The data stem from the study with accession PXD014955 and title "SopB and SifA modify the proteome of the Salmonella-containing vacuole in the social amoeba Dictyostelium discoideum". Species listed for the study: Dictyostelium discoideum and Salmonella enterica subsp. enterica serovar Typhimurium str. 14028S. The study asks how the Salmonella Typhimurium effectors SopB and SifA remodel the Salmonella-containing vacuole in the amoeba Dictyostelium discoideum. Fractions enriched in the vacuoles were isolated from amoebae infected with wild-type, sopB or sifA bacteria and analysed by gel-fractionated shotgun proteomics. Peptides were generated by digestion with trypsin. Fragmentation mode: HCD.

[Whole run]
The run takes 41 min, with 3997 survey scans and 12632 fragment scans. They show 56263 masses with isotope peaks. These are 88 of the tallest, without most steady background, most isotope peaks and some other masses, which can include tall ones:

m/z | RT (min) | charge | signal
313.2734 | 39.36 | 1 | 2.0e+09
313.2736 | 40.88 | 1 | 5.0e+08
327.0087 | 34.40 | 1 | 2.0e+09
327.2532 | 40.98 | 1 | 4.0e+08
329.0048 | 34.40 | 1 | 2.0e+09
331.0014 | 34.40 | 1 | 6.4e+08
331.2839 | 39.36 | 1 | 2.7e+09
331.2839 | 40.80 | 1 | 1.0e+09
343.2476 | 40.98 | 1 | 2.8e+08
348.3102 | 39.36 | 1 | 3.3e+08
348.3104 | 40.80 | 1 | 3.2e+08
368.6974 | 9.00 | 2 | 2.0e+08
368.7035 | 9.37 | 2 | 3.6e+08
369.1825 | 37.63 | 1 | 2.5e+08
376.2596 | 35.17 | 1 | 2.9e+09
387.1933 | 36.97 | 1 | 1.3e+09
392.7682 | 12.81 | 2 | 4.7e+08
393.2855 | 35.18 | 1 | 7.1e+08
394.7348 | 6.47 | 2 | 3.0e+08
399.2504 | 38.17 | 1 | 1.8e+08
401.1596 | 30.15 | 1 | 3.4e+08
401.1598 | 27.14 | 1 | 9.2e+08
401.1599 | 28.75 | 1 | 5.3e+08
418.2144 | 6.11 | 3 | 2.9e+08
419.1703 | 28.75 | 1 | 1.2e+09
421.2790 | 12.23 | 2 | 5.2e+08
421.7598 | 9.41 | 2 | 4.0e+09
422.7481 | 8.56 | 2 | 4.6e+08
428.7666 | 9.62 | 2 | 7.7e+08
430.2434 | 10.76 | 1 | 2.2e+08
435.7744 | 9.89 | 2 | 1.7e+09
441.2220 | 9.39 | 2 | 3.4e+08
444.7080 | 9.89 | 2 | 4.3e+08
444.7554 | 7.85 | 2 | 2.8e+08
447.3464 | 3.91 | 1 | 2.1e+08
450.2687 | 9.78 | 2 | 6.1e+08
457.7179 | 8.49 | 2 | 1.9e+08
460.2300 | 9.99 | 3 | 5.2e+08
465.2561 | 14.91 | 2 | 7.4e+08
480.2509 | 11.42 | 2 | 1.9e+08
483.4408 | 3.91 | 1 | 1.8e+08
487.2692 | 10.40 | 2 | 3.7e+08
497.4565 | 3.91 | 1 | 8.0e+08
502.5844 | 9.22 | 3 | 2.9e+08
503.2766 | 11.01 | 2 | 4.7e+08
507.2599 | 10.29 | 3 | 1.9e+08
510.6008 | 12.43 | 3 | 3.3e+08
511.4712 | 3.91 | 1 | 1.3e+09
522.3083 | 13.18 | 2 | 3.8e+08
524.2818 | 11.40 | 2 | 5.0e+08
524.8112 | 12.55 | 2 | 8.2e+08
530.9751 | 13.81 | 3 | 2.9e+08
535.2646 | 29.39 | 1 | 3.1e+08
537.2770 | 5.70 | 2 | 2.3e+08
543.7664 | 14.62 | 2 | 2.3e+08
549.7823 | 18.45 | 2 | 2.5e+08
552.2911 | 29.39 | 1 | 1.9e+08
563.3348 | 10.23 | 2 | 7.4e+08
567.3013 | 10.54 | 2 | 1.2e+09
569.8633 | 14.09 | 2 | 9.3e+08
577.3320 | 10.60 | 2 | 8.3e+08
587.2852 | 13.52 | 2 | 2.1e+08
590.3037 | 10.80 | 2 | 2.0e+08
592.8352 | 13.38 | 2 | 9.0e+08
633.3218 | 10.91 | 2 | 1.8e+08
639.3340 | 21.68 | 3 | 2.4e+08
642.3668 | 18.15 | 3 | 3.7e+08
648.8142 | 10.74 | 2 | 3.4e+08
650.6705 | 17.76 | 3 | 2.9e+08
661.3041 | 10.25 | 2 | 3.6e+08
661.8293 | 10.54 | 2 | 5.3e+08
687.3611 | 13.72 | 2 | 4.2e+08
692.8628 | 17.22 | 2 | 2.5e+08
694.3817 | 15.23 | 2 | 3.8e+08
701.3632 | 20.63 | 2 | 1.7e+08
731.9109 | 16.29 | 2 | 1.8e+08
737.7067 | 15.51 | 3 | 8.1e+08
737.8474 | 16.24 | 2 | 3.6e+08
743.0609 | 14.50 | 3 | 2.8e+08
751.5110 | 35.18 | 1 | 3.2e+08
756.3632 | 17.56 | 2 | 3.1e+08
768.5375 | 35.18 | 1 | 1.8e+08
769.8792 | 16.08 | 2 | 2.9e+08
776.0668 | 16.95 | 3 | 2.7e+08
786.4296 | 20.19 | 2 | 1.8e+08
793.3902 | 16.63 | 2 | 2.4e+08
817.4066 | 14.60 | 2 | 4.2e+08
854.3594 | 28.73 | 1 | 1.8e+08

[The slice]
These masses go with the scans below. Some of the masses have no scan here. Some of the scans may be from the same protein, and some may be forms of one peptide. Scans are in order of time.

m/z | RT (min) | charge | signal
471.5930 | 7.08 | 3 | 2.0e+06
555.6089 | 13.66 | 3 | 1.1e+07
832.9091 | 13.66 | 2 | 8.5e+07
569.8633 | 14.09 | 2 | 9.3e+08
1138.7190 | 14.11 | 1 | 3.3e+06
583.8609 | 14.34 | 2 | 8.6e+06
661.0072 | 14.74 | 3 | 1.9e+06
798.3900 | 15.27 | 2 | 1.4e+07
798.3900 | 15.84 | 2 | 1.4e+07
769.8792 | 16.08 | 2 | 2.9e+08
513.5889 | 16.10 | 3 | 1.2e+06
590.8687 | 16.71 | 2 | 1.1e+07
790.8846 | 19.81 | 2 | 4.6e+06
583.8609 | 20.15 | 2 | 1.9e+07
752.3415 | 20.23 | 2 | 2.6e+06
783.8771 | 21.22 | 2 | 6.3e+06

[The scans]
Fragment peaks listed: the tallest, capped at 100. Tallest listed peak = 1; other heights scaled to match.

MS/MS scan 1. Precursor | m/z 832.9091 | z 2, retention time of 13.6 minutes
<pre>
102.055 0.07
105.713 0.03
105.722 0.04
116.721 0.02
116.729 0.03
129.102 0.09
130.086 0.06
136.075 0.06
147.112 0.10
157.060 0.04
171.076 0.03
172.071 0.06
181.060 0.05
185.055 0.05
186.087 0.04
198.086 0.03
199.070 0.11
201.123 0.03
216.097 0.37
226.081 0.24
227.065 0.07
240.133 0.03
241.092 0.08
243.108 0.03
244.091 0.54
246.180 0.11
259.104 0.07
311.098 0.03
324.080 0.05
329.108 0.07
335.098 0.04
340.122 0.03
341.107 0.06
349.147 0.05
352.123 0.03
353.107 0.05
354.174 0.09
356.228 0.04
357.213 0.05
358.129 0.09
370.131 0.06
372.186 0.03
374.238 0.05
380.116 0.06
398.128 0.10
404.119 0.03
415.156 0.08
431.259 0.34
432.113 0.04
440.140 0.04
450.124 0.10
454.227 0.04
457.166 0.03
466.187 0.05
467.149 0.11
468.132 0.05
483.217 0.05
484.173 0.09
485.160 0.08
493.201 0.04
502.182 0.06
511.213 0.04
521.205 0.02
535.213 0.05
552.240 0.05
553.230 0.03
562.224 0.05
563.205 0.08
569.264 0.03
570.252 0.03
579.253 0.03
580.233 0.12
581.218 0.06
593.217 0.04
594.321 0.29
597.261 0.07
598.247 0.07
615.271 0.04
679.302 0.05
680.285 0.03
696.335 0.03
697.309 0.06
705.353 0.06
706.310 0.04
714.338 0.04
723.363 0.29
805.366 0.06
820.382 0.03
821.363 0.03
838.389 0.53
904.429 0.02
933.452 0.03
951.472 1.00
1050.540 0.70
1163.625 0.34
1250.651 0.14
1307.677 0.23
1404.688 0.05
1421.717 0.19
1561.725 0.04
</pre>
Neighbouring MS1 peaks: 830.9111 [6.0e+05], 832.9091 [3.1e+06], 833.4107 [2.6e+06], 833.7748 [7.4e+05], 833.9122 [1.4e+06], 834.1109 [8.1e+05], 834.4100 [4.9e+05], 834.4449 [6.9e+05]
ID: NENGSLVLDEYGQVK
Certainty: very strong, 99%
Source protein: Major vault protein alpha (mvpA, P34118)
Peak labels:
  102.055 imm(E)
  129.102 y1-18
  130.086 y1-17
  136.075 imm(Y)
  147.112 y1
  172.071 int NG
  186.087 int GQ
  201.123 int SL
  216.097 a2
  226.081 b2-18
  227.065 b2-17
  241.092 int NGS-18
  244.091 b2
  246.180 y2
  259.104 int NGS
  340.122 b3-18
  341.107 b3-17
  349.147 int YGQ
  356.228 y3-18
  357.213 y3-17
  358.129 b3
  372.186 int NGSL
  374.238 y3
  398.128 b4-17
  415.156 b4
  431.259 y4
  484.173 b5-18
  485.160 b5-17
  502.182 b5
  594.321 y5
  597.261 b6-18
  598.247 b6-17
  615.271 b6
  697.309 b7-17
  705.353 y6-18
  714.338 b7
  723.363 y6
  820.382 y7-18
  821.363 y7-17
  838.389 y7
  951.472 y8
  1050.540 y9
  1163.625 y10
  1250.651 y11
  1307.677 y12
  1404.688 y13-17
  1421.717 y13

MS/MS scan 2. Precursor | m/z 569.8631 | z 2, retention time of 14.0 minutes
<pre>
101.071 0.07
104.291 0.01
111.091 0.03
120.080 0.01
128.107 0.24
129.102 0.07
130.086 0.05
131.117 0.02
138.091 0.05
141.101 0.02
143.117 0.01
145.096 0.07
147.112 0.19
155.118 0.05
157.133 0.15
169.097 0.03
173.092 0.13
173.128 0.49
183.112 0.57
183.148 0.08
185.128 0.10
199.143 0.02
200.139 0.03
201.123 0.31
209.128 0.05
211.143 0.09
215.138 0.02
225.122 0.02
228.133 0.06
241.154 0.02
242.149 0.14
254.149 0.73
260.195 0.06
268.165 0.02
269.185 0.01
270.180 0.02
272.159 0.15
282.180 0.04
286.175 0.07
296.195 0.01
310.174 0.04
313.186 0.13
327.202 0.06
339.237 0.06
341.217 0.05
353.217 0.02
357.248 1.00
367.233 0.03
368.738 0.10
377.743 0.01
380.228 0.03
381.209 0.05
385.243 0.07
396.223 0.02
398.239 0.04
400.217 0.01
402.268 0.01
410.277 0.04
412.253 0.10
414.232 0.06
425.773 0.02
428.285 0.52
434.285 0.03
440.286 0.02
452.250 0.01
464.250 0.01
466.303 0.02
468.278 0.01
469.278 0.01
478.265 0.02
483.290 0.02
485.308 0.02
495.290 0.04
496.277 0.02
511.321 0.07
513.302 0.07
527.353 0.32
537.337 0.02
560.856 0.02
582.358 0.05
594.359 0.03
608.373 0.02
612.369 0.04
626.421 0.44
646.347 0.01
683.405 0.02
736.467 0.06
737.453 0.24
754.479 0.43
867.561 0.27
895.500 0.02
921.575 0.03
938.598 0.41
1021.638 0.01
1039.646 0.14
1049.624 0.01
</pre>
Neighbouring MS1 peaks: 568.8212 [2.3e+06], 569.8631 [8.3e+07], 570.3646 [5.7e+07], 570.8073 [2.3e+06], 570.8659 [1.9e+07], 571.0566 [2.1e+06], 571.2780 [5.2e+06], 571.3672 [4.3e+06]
ID: VTALQVVAPLK
Certainty: very strong, 99%
Source protein: Major vault protein alpha (mvpA, P34118)
Peak labels:
  101.071 imm(Q)
  129.102 y1-18
  130.086 y1-17
  141.101 int AP-28
  145.096 int TA-28
  147.112 y1
  157.133 int AL-28
  169.097 int AP
  173.092 int TA
  173.128 a2
  183.112 b2-18
  183.148 int PL-28
  185.128 int AL
  199.143 int VV
  200.139 int QV-28
  201.123 b2
  211.143 int PL
  228.133 int QV
  242.149 int LQ
  254.149 b3-18
  260.195 y2
  268.165 int VAP
  270.180 int VVA
  272.159 b3
  282.180 int APL
  286.175 int TAL
  313.186 int ALQ
  327.202 int QVV
  339.237 y3-18
  341.217 int LQV
  357.248 y3
  367.233 b4-18
  377.743 y7(2+)
  385.243 b4
  398.239 int QVVA
  410.277 y4-18
  412.253 int ALQV
  414.232 int TALQ
  425.773 y8-17(2+)
  428.285 y4
  434.285 y8(2+)
  440.286 int LQVV
  485.308 a5
  495.290 b5-18
  496.277 b5-17
  511.321 y10-18(2+)
  513.302 b5
  527.353 y5
  560.856 precursor-18(2+)
  594.359 b6-18
  612.369 b6
  626.421 y6
  737.453 y7-17
  754.479 y7
  867.561 y8
  921.575 y9-17
  938.598 y9
  1021.638 y10-18
  1039.646 y10

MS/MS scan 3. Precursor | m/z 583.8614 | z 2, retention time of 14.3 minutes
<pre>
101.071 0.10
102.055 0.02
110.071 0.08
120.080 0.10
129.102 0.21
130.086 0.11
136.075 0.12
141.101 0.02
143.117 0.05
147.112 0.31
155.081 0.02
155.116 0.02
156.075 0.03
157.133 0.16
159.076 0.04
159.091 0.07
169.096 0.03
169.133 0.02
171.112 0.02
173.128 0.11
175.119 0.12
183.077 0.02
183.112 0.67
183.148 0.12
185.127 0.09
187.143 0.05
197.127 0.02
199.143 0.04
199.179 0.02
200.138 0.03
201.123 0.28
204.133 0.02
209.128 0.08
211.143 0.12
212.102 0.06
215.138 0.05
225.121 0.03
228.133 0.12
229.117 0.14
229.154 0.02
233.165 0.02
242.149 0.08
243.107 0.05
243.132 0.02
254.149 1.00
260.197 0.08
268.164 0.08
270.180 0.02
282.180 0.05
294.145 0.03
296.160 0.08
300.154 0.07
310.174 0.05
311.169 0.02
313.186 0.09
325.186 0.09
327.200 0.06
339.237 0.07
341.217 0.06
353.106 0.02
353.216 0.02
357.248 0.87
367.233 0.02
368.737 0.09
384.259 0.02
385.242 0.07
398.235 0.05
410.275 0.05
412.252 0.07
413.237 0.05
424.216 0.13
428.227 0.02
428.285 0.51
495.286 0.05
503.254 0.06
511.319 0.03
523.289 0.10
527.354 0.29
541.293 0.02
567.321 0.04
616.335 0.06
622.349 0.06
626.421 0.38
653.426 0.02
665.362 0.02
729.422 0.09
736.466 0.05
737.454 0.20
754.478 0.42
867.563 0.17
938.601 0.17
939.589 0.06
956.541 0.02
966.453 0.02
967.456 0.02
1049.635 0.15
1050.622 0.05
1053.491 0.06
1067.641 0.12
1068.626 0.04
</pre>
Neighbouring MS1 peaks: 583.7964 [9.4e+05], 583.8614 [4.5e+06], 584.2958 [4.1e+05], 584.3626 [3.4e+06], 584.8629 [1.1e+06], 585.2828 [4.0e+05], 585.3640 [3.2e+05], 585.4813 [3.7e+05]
Compared with scan 2, the neutral mass is about 28.00 Da heavier. Shared peaks include that scan's y2, y3, y4, y5, y6, y7, y8 and y9. Moved by the same mass: that scan's b2 to 229.117, b3 to 300.154, b4 to 413.237, b5 to 541.293, y10 to 1067.641.
ID: VT(+27.99)ALQVVAPLK
Certainty: moderate, 75%
Alternative assignments: (+27.99)-VTALQVVAPLK [very weak, 10%]
The doubt is over which residue is modified.
Source protein: Major vault protein alpha (mvpA, P34118)
Peak labels (first sequence):
  101.071 imm(Q)
  129.102 y1-18
  130.086 y1-17
  141.101 int AP-28
  143.117 int VA-28
  147.112 y1
  157.133 int AL-28
  169.096 int AP
  171.112 int VA
  183.148 int PL-28
  185.127 int AL
  199.143 int VV
  200.138 int QV-28
  201.123 a2
  211.143 int PL
  228.133 int QV
  229.117 b2
  242.149 int LQ
  260.197 y2
  268.164 int VAP
  270.180 int VVA
  282.180 int APL
  300.154 b3
  313.186 int ALQ
  327.200 int QVV
  339.237 y3-18
  341.217 int LQV
  357.248 y3
  367.233 int VVAP
  385.242 a4
  398.235 int QVVA
  410.275 y4-18
  412.252 int ALQV
  413.237 b4
  428.285 y4
  523.289 b5-18
  527.354 y5
  541.293 b5
  622.349 b6-18
  626.421 y6
  737.454 y7-17
  754.478 y7
  867.563 y8
  938.601 y9
  1049.635 y10-18
  1050.622 y10-17
  1067.641 y10

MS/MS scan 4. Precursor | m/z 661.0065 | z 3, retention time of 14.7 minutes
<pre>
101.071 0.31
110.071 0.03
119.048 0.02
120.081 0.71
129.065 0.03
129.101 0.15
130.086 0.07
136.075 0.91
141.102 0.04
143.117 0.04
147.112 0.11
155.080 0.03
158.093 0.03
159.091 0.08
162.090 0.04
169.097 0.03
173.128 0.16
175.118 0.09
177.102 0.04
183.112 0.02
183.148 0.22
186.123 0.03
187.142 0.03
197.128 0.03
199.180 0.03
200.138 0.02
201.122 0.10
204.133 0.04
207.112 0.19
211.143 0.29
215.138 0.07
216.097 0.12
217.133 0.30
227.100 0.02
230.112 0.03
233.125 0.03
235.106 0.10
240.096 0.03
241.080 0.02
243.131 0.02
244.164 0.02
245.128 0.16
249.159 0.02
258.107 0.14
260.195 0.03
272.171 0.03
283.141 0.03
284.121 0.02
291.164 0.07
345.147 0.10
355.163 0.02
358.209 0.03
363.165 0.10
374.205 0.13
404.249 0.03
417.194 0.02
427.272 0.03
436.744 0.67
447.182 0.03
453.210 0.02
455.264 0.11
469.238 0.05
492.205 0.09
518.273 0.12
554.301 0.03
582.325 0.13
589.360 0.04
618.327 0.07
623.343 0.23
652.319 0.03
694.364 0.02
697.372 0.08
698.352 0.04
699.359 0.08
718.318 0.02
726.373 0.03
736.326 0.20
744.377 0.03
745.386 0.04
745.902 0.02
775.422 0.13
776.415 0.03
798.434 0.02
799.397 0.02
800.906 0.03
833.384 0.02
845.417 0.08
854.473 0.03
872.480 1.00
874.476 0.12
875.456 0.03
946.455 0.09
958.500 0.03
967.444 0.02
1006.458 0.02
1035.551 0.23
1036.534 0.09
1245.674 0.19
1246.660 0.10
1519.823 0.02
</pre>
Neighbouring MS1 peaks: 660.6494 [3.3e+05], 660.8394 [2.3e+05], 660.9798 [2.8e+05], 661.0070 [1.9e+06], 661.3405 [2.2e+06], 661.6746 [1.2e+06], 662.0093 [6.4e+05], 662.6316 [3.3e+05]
ID: FSQEPFPLYPGEK(+57.02)ISGK
Certainty: moderate, 80%
Alternative assignments: FSQEPFPLYPGE(+57.02)KISGK [very weak, 10%]
The doubt is over which residue is modified.
Source protein: Major vault protein alpha (mvpA, P34118)
Peak labels (first sequence):
  101.071 imm(Q)
  120.081 imm(F)
  129.101 y1-18
  130.086 y1-17
  136.075 imm(Y)
  147.112 y1
  155.080 int PG
  173.128 int IS-28
  183.112 int IS-18
  183.148 int PL-28
  186.123 y2-18
  201.122 int IS
  204.133 y2
  207.112 a2
  211.143 int PL
  216.097 int SQ
  217.133 int PF-28
  227.100 int EP
  230.112 int QE-28
  235.106 b2
  240.096 int QE-18
  245.128 int PF
  258.107 int QE
  284.121 int PGE
  291.164 y3
  358.209 int FPL
  363.165 b3
  374.205 int PLY
  404.249 y4
  436.744 y8(2+)
  447.182 int YPGE
  455.264 int PFPL
  469.238 int PGEK(+57.02)
  492.205 b4
  518.273 y9(2+)
  582.325 int PGEK(+57.02)I
  589.360 y5
  618.327 int PFPLY
  623.343 y11(2+)
  718.318 b6-18
  736.326 b6
  775.422 y7
  800.906 y14-18(2+)
  833.384 b7
  854.473 y8-18
  872.480 y8
  946.455 b8
  1035.551 y9
  1245.674 y11

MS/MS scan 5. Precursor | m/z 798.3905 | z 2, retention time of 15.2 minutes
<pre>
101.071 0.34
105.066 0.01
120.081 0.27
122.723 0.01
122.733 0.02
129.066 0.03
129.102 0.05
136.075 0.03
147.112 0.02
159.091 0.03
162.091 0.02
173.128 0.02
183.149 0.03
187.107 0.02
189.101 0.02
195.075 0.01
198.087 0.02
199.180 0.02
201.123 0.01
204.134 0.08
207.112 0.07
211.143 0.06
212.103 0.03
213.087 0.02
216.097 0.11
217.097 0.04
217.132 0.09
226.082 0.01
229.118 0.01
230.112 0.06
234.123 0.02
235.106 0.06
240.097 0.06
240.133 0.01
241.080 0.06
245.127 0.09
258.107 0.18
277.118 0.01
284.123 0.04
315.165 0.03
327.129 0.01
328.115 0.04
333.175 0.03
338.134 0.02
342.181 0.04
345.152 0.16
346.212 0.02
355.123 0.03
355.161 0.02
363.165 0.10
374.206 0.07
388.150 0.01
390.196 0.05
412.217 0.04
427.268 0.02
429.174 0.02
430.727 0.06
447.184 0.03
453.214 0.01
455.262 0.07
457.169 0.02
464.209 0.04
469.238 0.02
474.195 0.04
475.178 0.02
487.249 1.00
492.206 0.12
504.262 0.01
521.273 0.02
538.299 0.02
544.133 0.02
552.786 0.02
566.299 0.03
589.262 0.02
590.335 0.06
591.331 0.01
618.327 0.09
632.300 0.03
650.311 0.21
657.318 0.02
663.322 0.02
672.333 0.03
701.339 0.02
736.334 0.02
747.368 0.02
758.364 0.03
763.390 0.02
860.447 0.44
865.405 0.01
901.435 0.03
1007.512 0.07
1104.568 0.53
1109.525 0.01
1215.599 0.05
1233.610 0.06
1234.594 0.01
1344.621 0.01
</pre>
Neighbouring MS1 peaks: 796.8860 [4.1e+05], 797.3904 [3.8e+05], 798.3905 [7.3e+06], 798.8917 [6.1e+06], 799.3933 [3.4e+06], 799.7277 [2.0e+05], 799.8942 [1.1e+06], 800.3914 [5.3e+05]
ID: FSQEPFPLYPGE(+57.02)K
Certainty: moderate, 70%
Alternative assignments: FSQEPFPLYPGEK(+57.02) [very weak, 5%]
The doubt is over which residue is modified.
Source protein: Major vault protein alpha (mvpA, P34118), if the peptide is right
Peak labels (first sequence):
  101.071 imm(Q)
  120.081 imm(F)
  129.102 y1-18
  136.075 imm(Y)
  147.112 y1
  183.149 int PL-28
  198.087 int SQ-18
  207.112 a2
  211.143 int PL
  216.097 int SQ
  217.097 b2-18
  217.132 int PF-28
  230.112 int QE-28
  235.106 b2
  240.097 int QE-18
  245.127 int PF
  258.107 int QE
  315.165 y2-18
  333.175 y2
  342.181 int PFP
  345.152 b3-18
  355.161 int QEP
  363.165 b3
  374.206 int PLY
  390.196 y3
  430.727 y7(2+)
  455.262 int PFPL
  464.209 a4
  469.238 y4-18
  474.195 b4-18
  475.178 b4-17
  487.249 y4
  492.206 b4
  504.262 y8(2+)
  521.273 int FPLY
  552.786 y9(2+)
  589.262 b5
  618.327 int PFPLY
  632.300 y5-18
  650.311 y5
  672.333 y11-18(2+)
  763.390 y6
  860.447 y7
  1007.512 y8
  1104.568 y9
  1109.525 b9
  1215.599 y10-18
  1233.610 y10

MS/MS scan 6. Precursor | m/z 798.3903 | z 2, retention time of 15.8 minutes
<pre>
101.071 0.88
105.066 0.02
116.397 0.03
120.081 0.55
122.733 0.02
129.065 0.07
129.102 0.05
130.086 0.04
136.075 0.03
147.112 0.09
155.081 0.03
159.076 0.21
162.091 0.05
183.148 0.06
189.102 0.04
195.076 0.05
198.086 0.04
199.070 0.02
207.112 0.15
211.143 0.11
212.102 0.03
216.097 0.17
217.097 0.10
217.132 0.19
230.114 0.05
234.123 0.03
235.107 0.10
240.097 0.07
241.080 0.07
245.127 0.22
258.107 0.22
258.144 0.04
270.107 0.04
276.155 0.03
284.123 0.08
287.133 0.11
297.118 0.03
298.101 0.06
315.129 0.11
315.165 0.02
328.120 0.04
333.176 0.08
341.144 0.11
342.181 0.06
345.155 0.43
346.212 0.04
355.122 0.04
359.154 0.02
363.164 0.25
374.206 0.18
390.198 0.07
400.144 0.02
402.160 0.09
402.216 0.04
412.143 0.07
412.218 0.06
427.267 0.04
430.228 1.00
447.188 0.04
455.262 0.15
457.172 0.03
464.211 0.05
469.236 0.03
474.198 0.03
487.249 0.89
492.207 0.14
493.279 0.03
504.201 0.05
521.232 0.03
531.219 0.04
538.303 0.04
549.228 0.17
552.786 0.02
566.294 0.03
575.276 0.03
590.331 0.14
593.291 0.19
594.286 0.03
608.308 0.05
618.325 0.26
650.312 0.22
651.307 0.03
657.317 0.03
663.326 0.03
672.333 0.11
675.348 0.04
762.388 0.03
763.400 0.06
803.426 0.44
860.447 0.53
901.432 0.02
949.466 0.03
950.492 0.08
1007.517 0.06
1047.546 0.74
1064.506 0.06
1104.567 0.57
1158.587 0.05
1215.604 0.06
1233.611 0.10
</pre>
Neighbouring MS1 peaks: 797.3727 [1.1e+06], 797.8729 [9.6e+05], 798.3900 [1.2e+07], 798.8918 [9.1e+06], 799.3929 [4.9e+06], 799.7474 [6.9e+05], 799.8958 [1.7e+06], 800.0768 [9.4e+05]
ID: FSQEPFPLYPGE(+57.02)K
Certainty: very weak, 35%
Alternative assignments: FSQE(+57.02)PFPLYPGEK [very weak, 25%]
The doubt is over which residue is modified.
Source protein: Major vault protein alpha (mvpA, P34118), if the peptide is right
Peak labels (first sequence):
  101.071 imm(Q)
  120.081 imm(F)
  129.102 y1-18
  130.086 y1-17
  136.075 imm(Y)
  147.112 y1
  207.112 a2
  217.097 b2-18
  235.107 b2
  315.165 y2-18
  333.176 y2
  341.144 int PGE(+57.02)
  342.181 int PFP
  345.155 b3-18
  363.164 b3
  374.206 int PLY
  390.198 y3
  455.262 int PFPL
  464.211 a4
  469.236 y4-18
  474.198 b4-18
  487.249 y4
  492.207 b4
  552.786 y9(2+)
  608.308 y10-18(2+)
  618.325 int PFPLY
  650.312 y5
  672.333 y11-18(2+)
  763.400 y6
  860.447 y7
  1007.517 y8
  1104.567 y9
  1215.604 y10-18
  1233.611 y10

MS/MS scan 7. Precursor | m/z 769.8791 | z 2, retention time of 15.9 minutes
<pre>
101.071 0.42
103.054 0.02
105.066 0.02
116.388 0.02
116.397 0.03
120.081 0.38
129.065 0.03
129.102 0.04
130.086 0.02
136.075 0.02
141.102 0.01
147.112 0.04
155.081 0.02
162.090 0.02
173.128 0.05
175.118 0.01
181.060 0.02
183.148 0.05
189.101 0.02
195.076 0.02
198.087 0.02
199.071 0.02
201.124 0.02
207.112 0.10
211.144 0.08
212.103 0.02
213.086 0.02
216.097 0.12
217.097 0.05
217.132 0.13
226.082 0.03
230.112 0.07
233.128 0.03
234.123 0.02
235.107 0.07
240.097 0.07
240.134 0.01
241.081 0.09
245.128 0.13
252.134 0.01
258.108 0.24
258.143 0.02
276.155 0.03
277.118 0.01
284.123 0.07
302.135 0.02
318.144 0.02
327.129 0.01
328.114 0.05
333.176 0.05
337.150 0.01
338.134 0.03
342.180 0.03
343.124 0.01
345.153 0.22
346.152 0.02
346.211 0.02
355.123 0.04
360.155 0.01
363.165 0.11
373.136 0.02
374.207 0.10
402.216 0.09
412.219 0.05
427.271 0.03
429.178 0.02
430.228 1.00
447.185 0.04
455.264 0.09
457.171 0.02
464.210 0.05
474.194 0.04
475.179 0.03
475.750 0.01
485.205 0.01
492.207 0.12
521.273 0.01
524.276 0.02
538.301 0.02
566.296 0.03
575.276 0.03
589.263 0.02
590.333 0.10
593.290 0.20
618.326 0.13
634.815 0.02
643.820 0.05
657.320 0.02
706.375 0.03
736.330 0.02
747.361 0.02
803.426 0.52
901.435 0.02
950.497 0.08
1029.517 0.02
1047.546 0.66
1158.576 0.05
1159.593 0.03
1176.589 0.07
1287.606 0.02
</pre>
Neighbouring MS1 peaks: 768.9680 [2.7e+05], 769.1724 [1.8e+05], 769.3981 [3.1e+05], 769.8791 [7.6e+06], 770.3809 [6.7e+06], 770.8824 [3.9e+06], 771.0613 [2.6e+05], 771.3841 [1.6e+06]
ID: FSQEPFPLYPGEK
Certainty: very strong, 99%
Source protein: Major vault protein alpha (mvpA, P34118)
Peak labels:
  101.071 imm(Q)
  120.081 imm(F)
  129.102 y1-18
  130.086 y1-17
  136.075 imm(Y)
  147.112 y1
  155.081 int PG
  183.148 int PL-28
  198.087 int SQ-18
  207.112 a2
  211.144 int PL
  216.097 int SQ
  217.097 b2-18
  217.132 int PF-28
  230.112 int QE-28
  235.107 b2
  240.097 int QE-18
  245.128 int PF
  258.108 int QE
  258.143 y2-18
  276.155 y2
  284.123 int PGE
  318.144 int YPG
  333.176 y3
  342.180 int PFP
  345.153 b3-18
  363.165 b3
  374.207 int PLY
  402.216 y7(2+)
  412.219 y4-18
  430.228 y4
  447.185 int YPGE
  455.264 int PFPL
  464.210 a4
  474.194 b4-18
  475.179 b4-17
  475.750 y8(2+)
  492.207 b4
  521.273 int FPLY
  524.276 y9(2+)
  575.276 y5-18
  589.263 b5
  593.290 y5
  618.326 int PFPLY
  643.820 y11-18(2+)
  657.320 int PLYPGE
  706.375 y6
  736.330 b6
  803.426 y7
  950.497 y8
  1047.546 y9
  1158.576 y10-18
  1176.589 y10

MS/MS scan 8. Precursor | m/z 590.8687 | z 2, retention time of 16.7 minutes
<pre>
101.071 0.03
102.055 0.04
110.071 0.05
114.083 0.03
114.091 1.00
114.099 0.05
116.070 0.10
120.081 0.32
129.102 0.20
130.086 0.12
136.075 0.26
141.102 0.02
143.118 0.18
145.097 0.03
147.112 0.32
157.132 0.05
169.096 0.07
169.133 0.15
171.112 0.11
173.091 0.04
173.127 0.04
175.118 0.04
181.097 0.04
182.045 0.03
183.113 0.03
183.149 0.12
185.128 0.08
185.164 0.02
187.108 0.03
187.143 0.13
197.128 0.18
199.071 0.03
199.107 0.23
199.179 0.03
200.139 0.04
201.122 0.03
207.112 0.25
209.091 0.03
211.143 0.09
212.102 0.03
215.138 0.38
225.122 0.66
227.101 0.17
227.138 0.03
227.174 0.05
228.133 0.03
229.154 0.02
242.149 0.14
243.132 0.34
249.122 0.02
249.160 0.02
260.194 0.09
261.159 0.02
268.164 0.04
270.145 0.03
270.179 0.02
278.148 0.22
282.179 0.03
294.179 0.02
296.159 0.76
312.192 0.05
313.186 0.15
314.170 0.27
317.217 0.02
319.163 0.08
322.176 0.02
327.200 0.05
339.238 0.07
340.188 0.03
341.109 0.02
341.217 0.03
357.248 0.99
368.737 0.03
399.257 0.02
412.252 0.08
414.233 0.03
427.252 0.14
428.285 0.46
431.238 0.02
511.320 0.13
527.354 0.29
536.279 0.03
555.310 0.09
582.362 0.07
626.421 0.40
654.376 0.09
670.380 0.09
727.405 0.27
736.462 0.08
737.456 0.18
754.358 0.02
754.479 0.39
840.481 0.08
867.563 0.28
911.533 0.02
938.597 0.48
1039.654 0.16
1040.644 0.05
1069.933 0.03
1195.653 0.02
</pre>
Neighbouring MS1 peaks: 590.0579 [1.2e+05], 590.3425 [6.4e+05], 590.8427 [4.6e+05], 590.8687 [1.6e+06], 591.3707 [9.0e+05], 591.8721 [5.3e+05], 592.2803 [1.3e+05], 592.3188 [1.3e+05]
Compared with scan 2, this peptide measures about 42.01 Da heavier. Recurring here: that scan's y3, y4, y5, y6, y7, y8, y9 and y10. Moved by the same mass: that scan's b2 to 243.132, b3 to 314.170, b4 to 427.252, b5 to 555.310, b6 to 654.376.
ID: (+42.01)-VTALQVVAPLK
Certainty: strong, 90%
Source protein: Major vault protein alpha (mvpA, P34118)
Peak labels:
  101.071 imm(Q)
  114.091 a1
  129.102 y1-18
  130.086 y1-17
  141.102 int AP-28
  143.118 int VA-28
  145.097 int TA-28
  147.112 y1
  157.132 int AL-28
  169.096 int AP
  171.112 int VA
  173.091 int TA
  183.149 int PL-28
  185.128 int AL
  200.139 int QV-28
  211.143 int PL
  215.138 a2
  225.122 b2-18
  228.133 int QV
  242.149 int LQ
  243.132 b2
  260.194 y2
  268.164 int VAP
  270.179 int VVA
  282.179 int APL
  296.159 b3-18
  313.186 int ALQ
  314.170 b3
  327.200 int QVV
  339.238 y3-18
  341.217 int LQV
  357.248 y3
  399.257 a4
  412.252 int ALQV
  414.233 int TALQ
  427.252 b4
  428.285 y4
  511.320 y10-18(2+)
  527.354 y5
  555.310 b5
  626.421 y6
  654.376 b6
  737.456 y7-17
  754.479 y7
  867.563 y8
  938.597 y9
  1039.654 y10

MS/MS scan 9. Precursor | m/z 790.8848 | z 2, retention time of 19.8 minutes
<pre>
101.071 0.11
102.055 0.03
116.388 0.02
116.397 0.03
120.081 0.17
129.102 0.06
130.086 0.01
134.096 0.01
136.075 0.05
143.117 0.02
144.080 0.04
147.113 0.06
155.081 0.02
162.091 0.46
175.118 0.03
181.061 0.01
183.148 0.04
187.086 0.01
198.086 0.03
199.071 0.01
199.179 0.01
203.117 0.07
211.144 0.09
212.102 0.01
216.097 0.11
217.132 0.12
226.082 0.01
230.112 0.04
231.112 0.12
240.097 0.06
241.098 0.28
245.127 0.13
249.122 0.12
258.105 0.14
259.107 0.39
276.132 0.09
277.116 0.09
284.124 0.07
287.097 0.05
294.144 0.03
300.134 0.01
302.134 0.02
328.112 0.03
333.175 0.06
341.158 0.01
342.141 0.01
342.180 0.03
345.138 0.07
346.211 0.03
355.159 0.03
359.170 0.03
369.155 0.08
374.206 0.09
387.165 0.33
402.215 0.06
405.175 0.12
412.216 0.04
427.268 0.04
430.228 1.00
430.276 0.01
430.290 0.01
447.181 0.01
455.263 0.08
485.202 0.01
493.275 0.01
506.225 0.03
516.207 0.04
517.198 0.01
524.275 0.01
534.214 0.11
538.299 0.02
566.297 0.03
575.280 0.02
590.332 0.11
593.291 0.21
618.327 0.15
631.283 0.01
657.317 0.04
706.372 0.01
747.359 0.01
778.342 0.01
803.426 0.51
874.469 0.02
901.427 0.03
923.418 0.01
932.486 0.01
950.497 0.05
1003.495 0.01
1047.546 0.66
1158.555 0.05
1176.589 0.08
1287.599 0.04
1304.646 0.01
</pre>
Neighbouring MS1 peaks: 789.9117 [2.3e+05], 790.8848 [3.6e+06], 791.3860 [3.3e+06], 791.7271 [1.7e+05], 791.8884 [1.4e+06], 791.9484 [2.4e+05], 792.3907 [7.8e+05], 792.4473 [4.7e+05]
Relative to scan 7, this peptide measures about 42.01 Da heavier. Recurring here: that scan's y5, y6, y7, y7(2+), y8, y9, y9(2+) and y10. Moved by the same mass: that scan's b2 to 277.116, b3 to 405.175, b4 to 534.214, b6 to 778.342.
ID: (+42.01)-FSQEPFPLYPGEK
Certainty: moderate, 80%
Source protein: Major vault protein alpha (mvpA, P34118), if the peptide is right
Peak labels:
  101.071 imm(Q)
  102.055 imm(E)
  120.081 imm(F)
  129.102 y1-18
  130.086 y1-17
  136.075 imm(Y)
  147.113 y1
  155.081 int PG
  162.091 a1
  183.148 int PL-28
  198.086 int SQ-18
  211.144 int PL
  216.097 int SQ
  217.132 int PF-28
  230.112 int QE-28
  240.097 int QE-18
  245.127 int PF
  249.122 a2
  258.105 int QE
  259.107 b2-18
  277.116 b2
  284.124 int PGE
  333.175 y3
  342.180 int PFP
  345.138 int SQE
  355.159 int QEP
  374.206 int PLY
  387.165 b3-18
  402.215 y7(2+)
  405.175 b3
  412.216 y4-18
  430.228 y4
  455.263 int PFPL
  506.225 a4
  516.207 b4-18
  517.198 b4-17
  524.275 y9(2+)
  534.214 b4
  575.280 y5-18
  593.291 y5
  618.327 int PFPLY
  657.317 int PLYPGE
  706.372 y6
  778.342 b6
  803.426 y7
  932.486 y8-18
  950.497 y8
  1047.546 y9
  1176.589 y10
  1287.599 b11-18
  1304.646 y11

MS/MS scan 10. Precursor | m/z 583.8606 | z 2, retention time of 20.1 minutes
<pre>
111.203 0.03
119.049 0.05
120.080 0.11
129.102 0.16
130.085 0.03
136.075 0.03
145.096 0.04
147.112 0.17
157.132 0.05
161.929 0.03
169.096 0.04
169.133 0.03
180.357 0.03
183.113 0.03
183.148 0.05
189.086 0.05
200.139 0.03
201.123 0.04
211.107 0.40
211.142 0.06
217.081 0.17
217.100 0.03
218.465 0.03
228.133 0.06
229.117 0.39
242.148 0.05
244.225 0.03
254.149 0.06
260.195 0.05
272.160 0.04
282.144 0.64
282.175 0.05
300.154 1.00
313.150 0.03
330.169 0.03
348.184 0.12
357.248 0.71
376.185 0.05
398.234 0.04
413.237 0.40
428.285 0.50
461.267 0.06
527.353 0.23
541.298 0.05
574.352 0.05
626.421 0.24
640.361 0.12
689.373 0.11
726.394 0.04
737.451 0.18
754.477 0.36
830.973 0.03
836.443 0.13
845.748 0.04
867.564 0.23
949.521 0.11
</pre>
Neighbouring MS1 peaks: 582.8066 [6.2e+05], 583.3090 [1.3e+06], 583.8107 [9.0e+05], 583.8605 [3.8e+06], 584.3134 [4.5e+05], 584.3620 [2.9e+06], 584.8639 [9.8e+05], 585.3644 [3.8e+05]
Relative to scan 2, the neutral mass is about 27.99 Da heavier. Recurring here: that scan's y1, y2, y3, y4, y5, y6, y7 and y8. Moved by the same mass: that scan's b2 to 229.117, b3 to 300.154, b4 to 413.237, b5 to 541.298, b6 to 640.361.
ID: (+27.99)-VTALQVVAPLK
Certainty: strong, 90%
Source protein: Major vault protein alpha (mvpA, P34118)
Peak labels:
  129.102 y1-18
  130.085 y1-17
  147.112 y1
  169.096 int AP
  183.148 int PL-28
  200.139 int QV-28
  201.123 a2
  211.107 b2-18
  211.142 int PL
  228.133 int QV
  229.117 b2
  242.148 int LQ
  260.195 y2
  272.160 a3
  282.144 b3-18
  300.154 b3
  357.248 y3
  413.237 b4
  428.285 y4
  527.353 y5
  541.298 b5
  626.421 y6
  640.361 b6
  737.451 y7-17
  754.477 y7
  867.564 y8

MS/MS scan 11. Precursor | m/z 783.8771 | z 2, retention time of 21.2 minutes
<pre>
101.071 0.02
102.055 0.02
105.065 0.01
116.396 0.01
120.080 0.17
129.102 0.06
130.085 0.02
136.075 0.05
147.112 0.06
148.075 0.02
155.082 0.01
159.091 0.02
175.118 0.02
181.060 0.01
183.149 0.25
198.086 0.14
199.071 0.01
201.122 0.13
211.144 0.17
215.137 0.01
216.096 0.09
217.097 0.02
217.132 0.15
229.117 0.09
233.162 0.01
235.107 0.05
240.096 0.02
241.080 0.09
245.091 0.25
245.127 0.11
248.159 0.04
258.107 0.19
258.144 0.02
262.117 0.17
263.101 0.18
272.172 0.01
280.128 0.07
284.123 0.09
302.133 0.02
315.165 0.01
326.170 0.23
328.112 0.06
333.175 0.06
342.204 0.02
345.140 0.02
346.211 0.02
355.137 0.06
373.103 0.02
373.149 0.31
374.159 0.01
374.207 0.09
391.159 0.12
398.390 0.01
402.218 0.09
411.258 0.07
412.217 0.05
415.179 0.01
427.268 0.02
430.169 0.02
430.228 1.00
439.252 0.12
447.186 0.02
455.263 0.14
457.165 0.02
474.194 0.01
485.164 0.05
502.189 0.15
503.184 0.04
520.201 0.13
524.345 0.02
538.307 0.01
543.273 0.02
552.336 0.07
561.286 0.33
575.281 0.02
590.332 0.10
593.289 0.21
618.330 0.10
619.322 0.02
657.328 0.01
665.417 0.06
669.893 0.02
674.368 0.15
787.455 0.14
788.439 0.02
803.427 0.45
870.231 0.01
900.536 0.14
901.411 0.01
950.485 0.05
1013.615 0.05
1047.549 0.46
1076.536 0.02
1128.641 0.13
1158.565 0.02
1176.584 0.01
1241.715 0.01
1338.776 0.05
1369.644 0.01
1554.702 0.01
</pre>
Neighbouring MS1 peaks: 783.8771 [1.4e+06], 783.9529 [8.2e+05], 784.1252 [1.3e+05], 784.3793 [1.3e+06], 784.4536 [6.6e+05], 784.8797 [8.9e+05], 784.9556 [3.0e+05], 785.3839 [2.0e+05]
Against scan 7, the neutral mass is about 28.00 Da heavier. The peaks in common include that scan's y3, y4, y5, y7, y7(2+), y8, y9 and y10. Moved by the same mass: that scan's b2 to 263.101, b3 to 391.159, b4 to 520.201.
ID: FS(+27.99)QEPFPLYPGEK
Certainty: weak, 50%
Alternative assignments: (+27.99)-FSQEPFPLYPGEK [very weak, 35%]
The doubt is over which residue is modified.
Source protein: Major vault protein alpha (mvpA, P34118)
Peak labels (first sequence):
  101.071 imm(Q)
  102.055 imm(E)
  120.080 imm(F)
  129.102 y1-18
  130.085 y1-17
  136.075 imm(Y)
  147.112 y1
  155.082 int PG
  183.149 int PL-28
  211.144 int PL
  217.132 int PF-28
  235.107 a2
  240.096 int QE-18
  245.091 b2-18
  245.127 int PF
  258.107 int QE
  258.144 y2-18
  263.101 b2
  284.123 int PGE
  315.165 y3-18
  333.175 y3
  373.149 b3-18
  374.207 int PLY
  391.159 b3
  402.218 y7(2+)
  412.217 y4-18
  430.228 y4
  447.186 int YPGE
  455.263 int PFPL
  502.189 b4-18
  520.201 b4
  575.281 y5-18
  593.289 y5
  618.330 int PFPLY
  803.427 y7
  950.485 y8
  1047.549 y9
  1158.565 y10-18
  1176.584 y10

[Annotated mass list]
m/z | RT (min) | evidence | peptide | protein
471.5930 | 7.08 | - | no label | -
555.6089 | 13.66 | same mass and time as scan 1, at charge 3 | NENGSLVLDEYGQVK | mvpA
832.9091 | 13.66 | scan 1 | NENGSLVLDEYGQVK | mvpA
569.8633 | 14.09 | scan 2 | VTALQVVAPLK | mvpA
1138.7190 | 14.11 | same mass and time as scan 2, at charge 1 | VTALQVVAPLK | mvpA
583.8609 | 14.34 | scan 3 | VT(+27.99)ALQVVAPLK (site uncertain) | mvpA
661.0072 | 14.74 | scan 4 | FSQEPFPLYPGEK(+57.02)ISGK (site uncertain) | mvpA
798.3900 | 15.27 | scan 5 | FSQEPFPLYPGE(+57.02)K (uncertain) | mvpA, if the peptide is right
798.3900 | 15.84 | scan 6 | FSQEPFPLYPGE(+57.02)K (only a guess) | mvpA, if the peptide is right
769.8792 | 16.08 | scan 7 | FSQEPFPLYPGEK | mvpA
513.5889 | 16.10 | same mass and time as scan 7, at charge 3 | FSQEPFPLYPGEK | mvpA
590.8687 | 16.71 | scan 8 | (+42.01)-VTALQVVAPLK | mvpA
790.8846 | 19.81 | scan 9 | (+42.01)-FSQEPFPLYPGEK (uncertain) | mvpA, if the peptide is right
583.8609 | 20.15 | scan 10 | (+27.99)-VTALQVVAPLK | mvpA
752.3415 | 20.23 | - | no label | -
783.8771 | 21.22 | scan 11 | FS(+27.99)QEPFPLYPGEK (site uncertain) | mvpA

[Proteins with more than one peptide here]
- Scans 1, 2, 3, 4, 7, 8, 10 and 11: 4 peptides of Major vault protein alpha (mvpA, P34118). These scans cover residues 68-82 and 92-119 of its 843 residues. Scans 5, 6 and 9 may belong here too.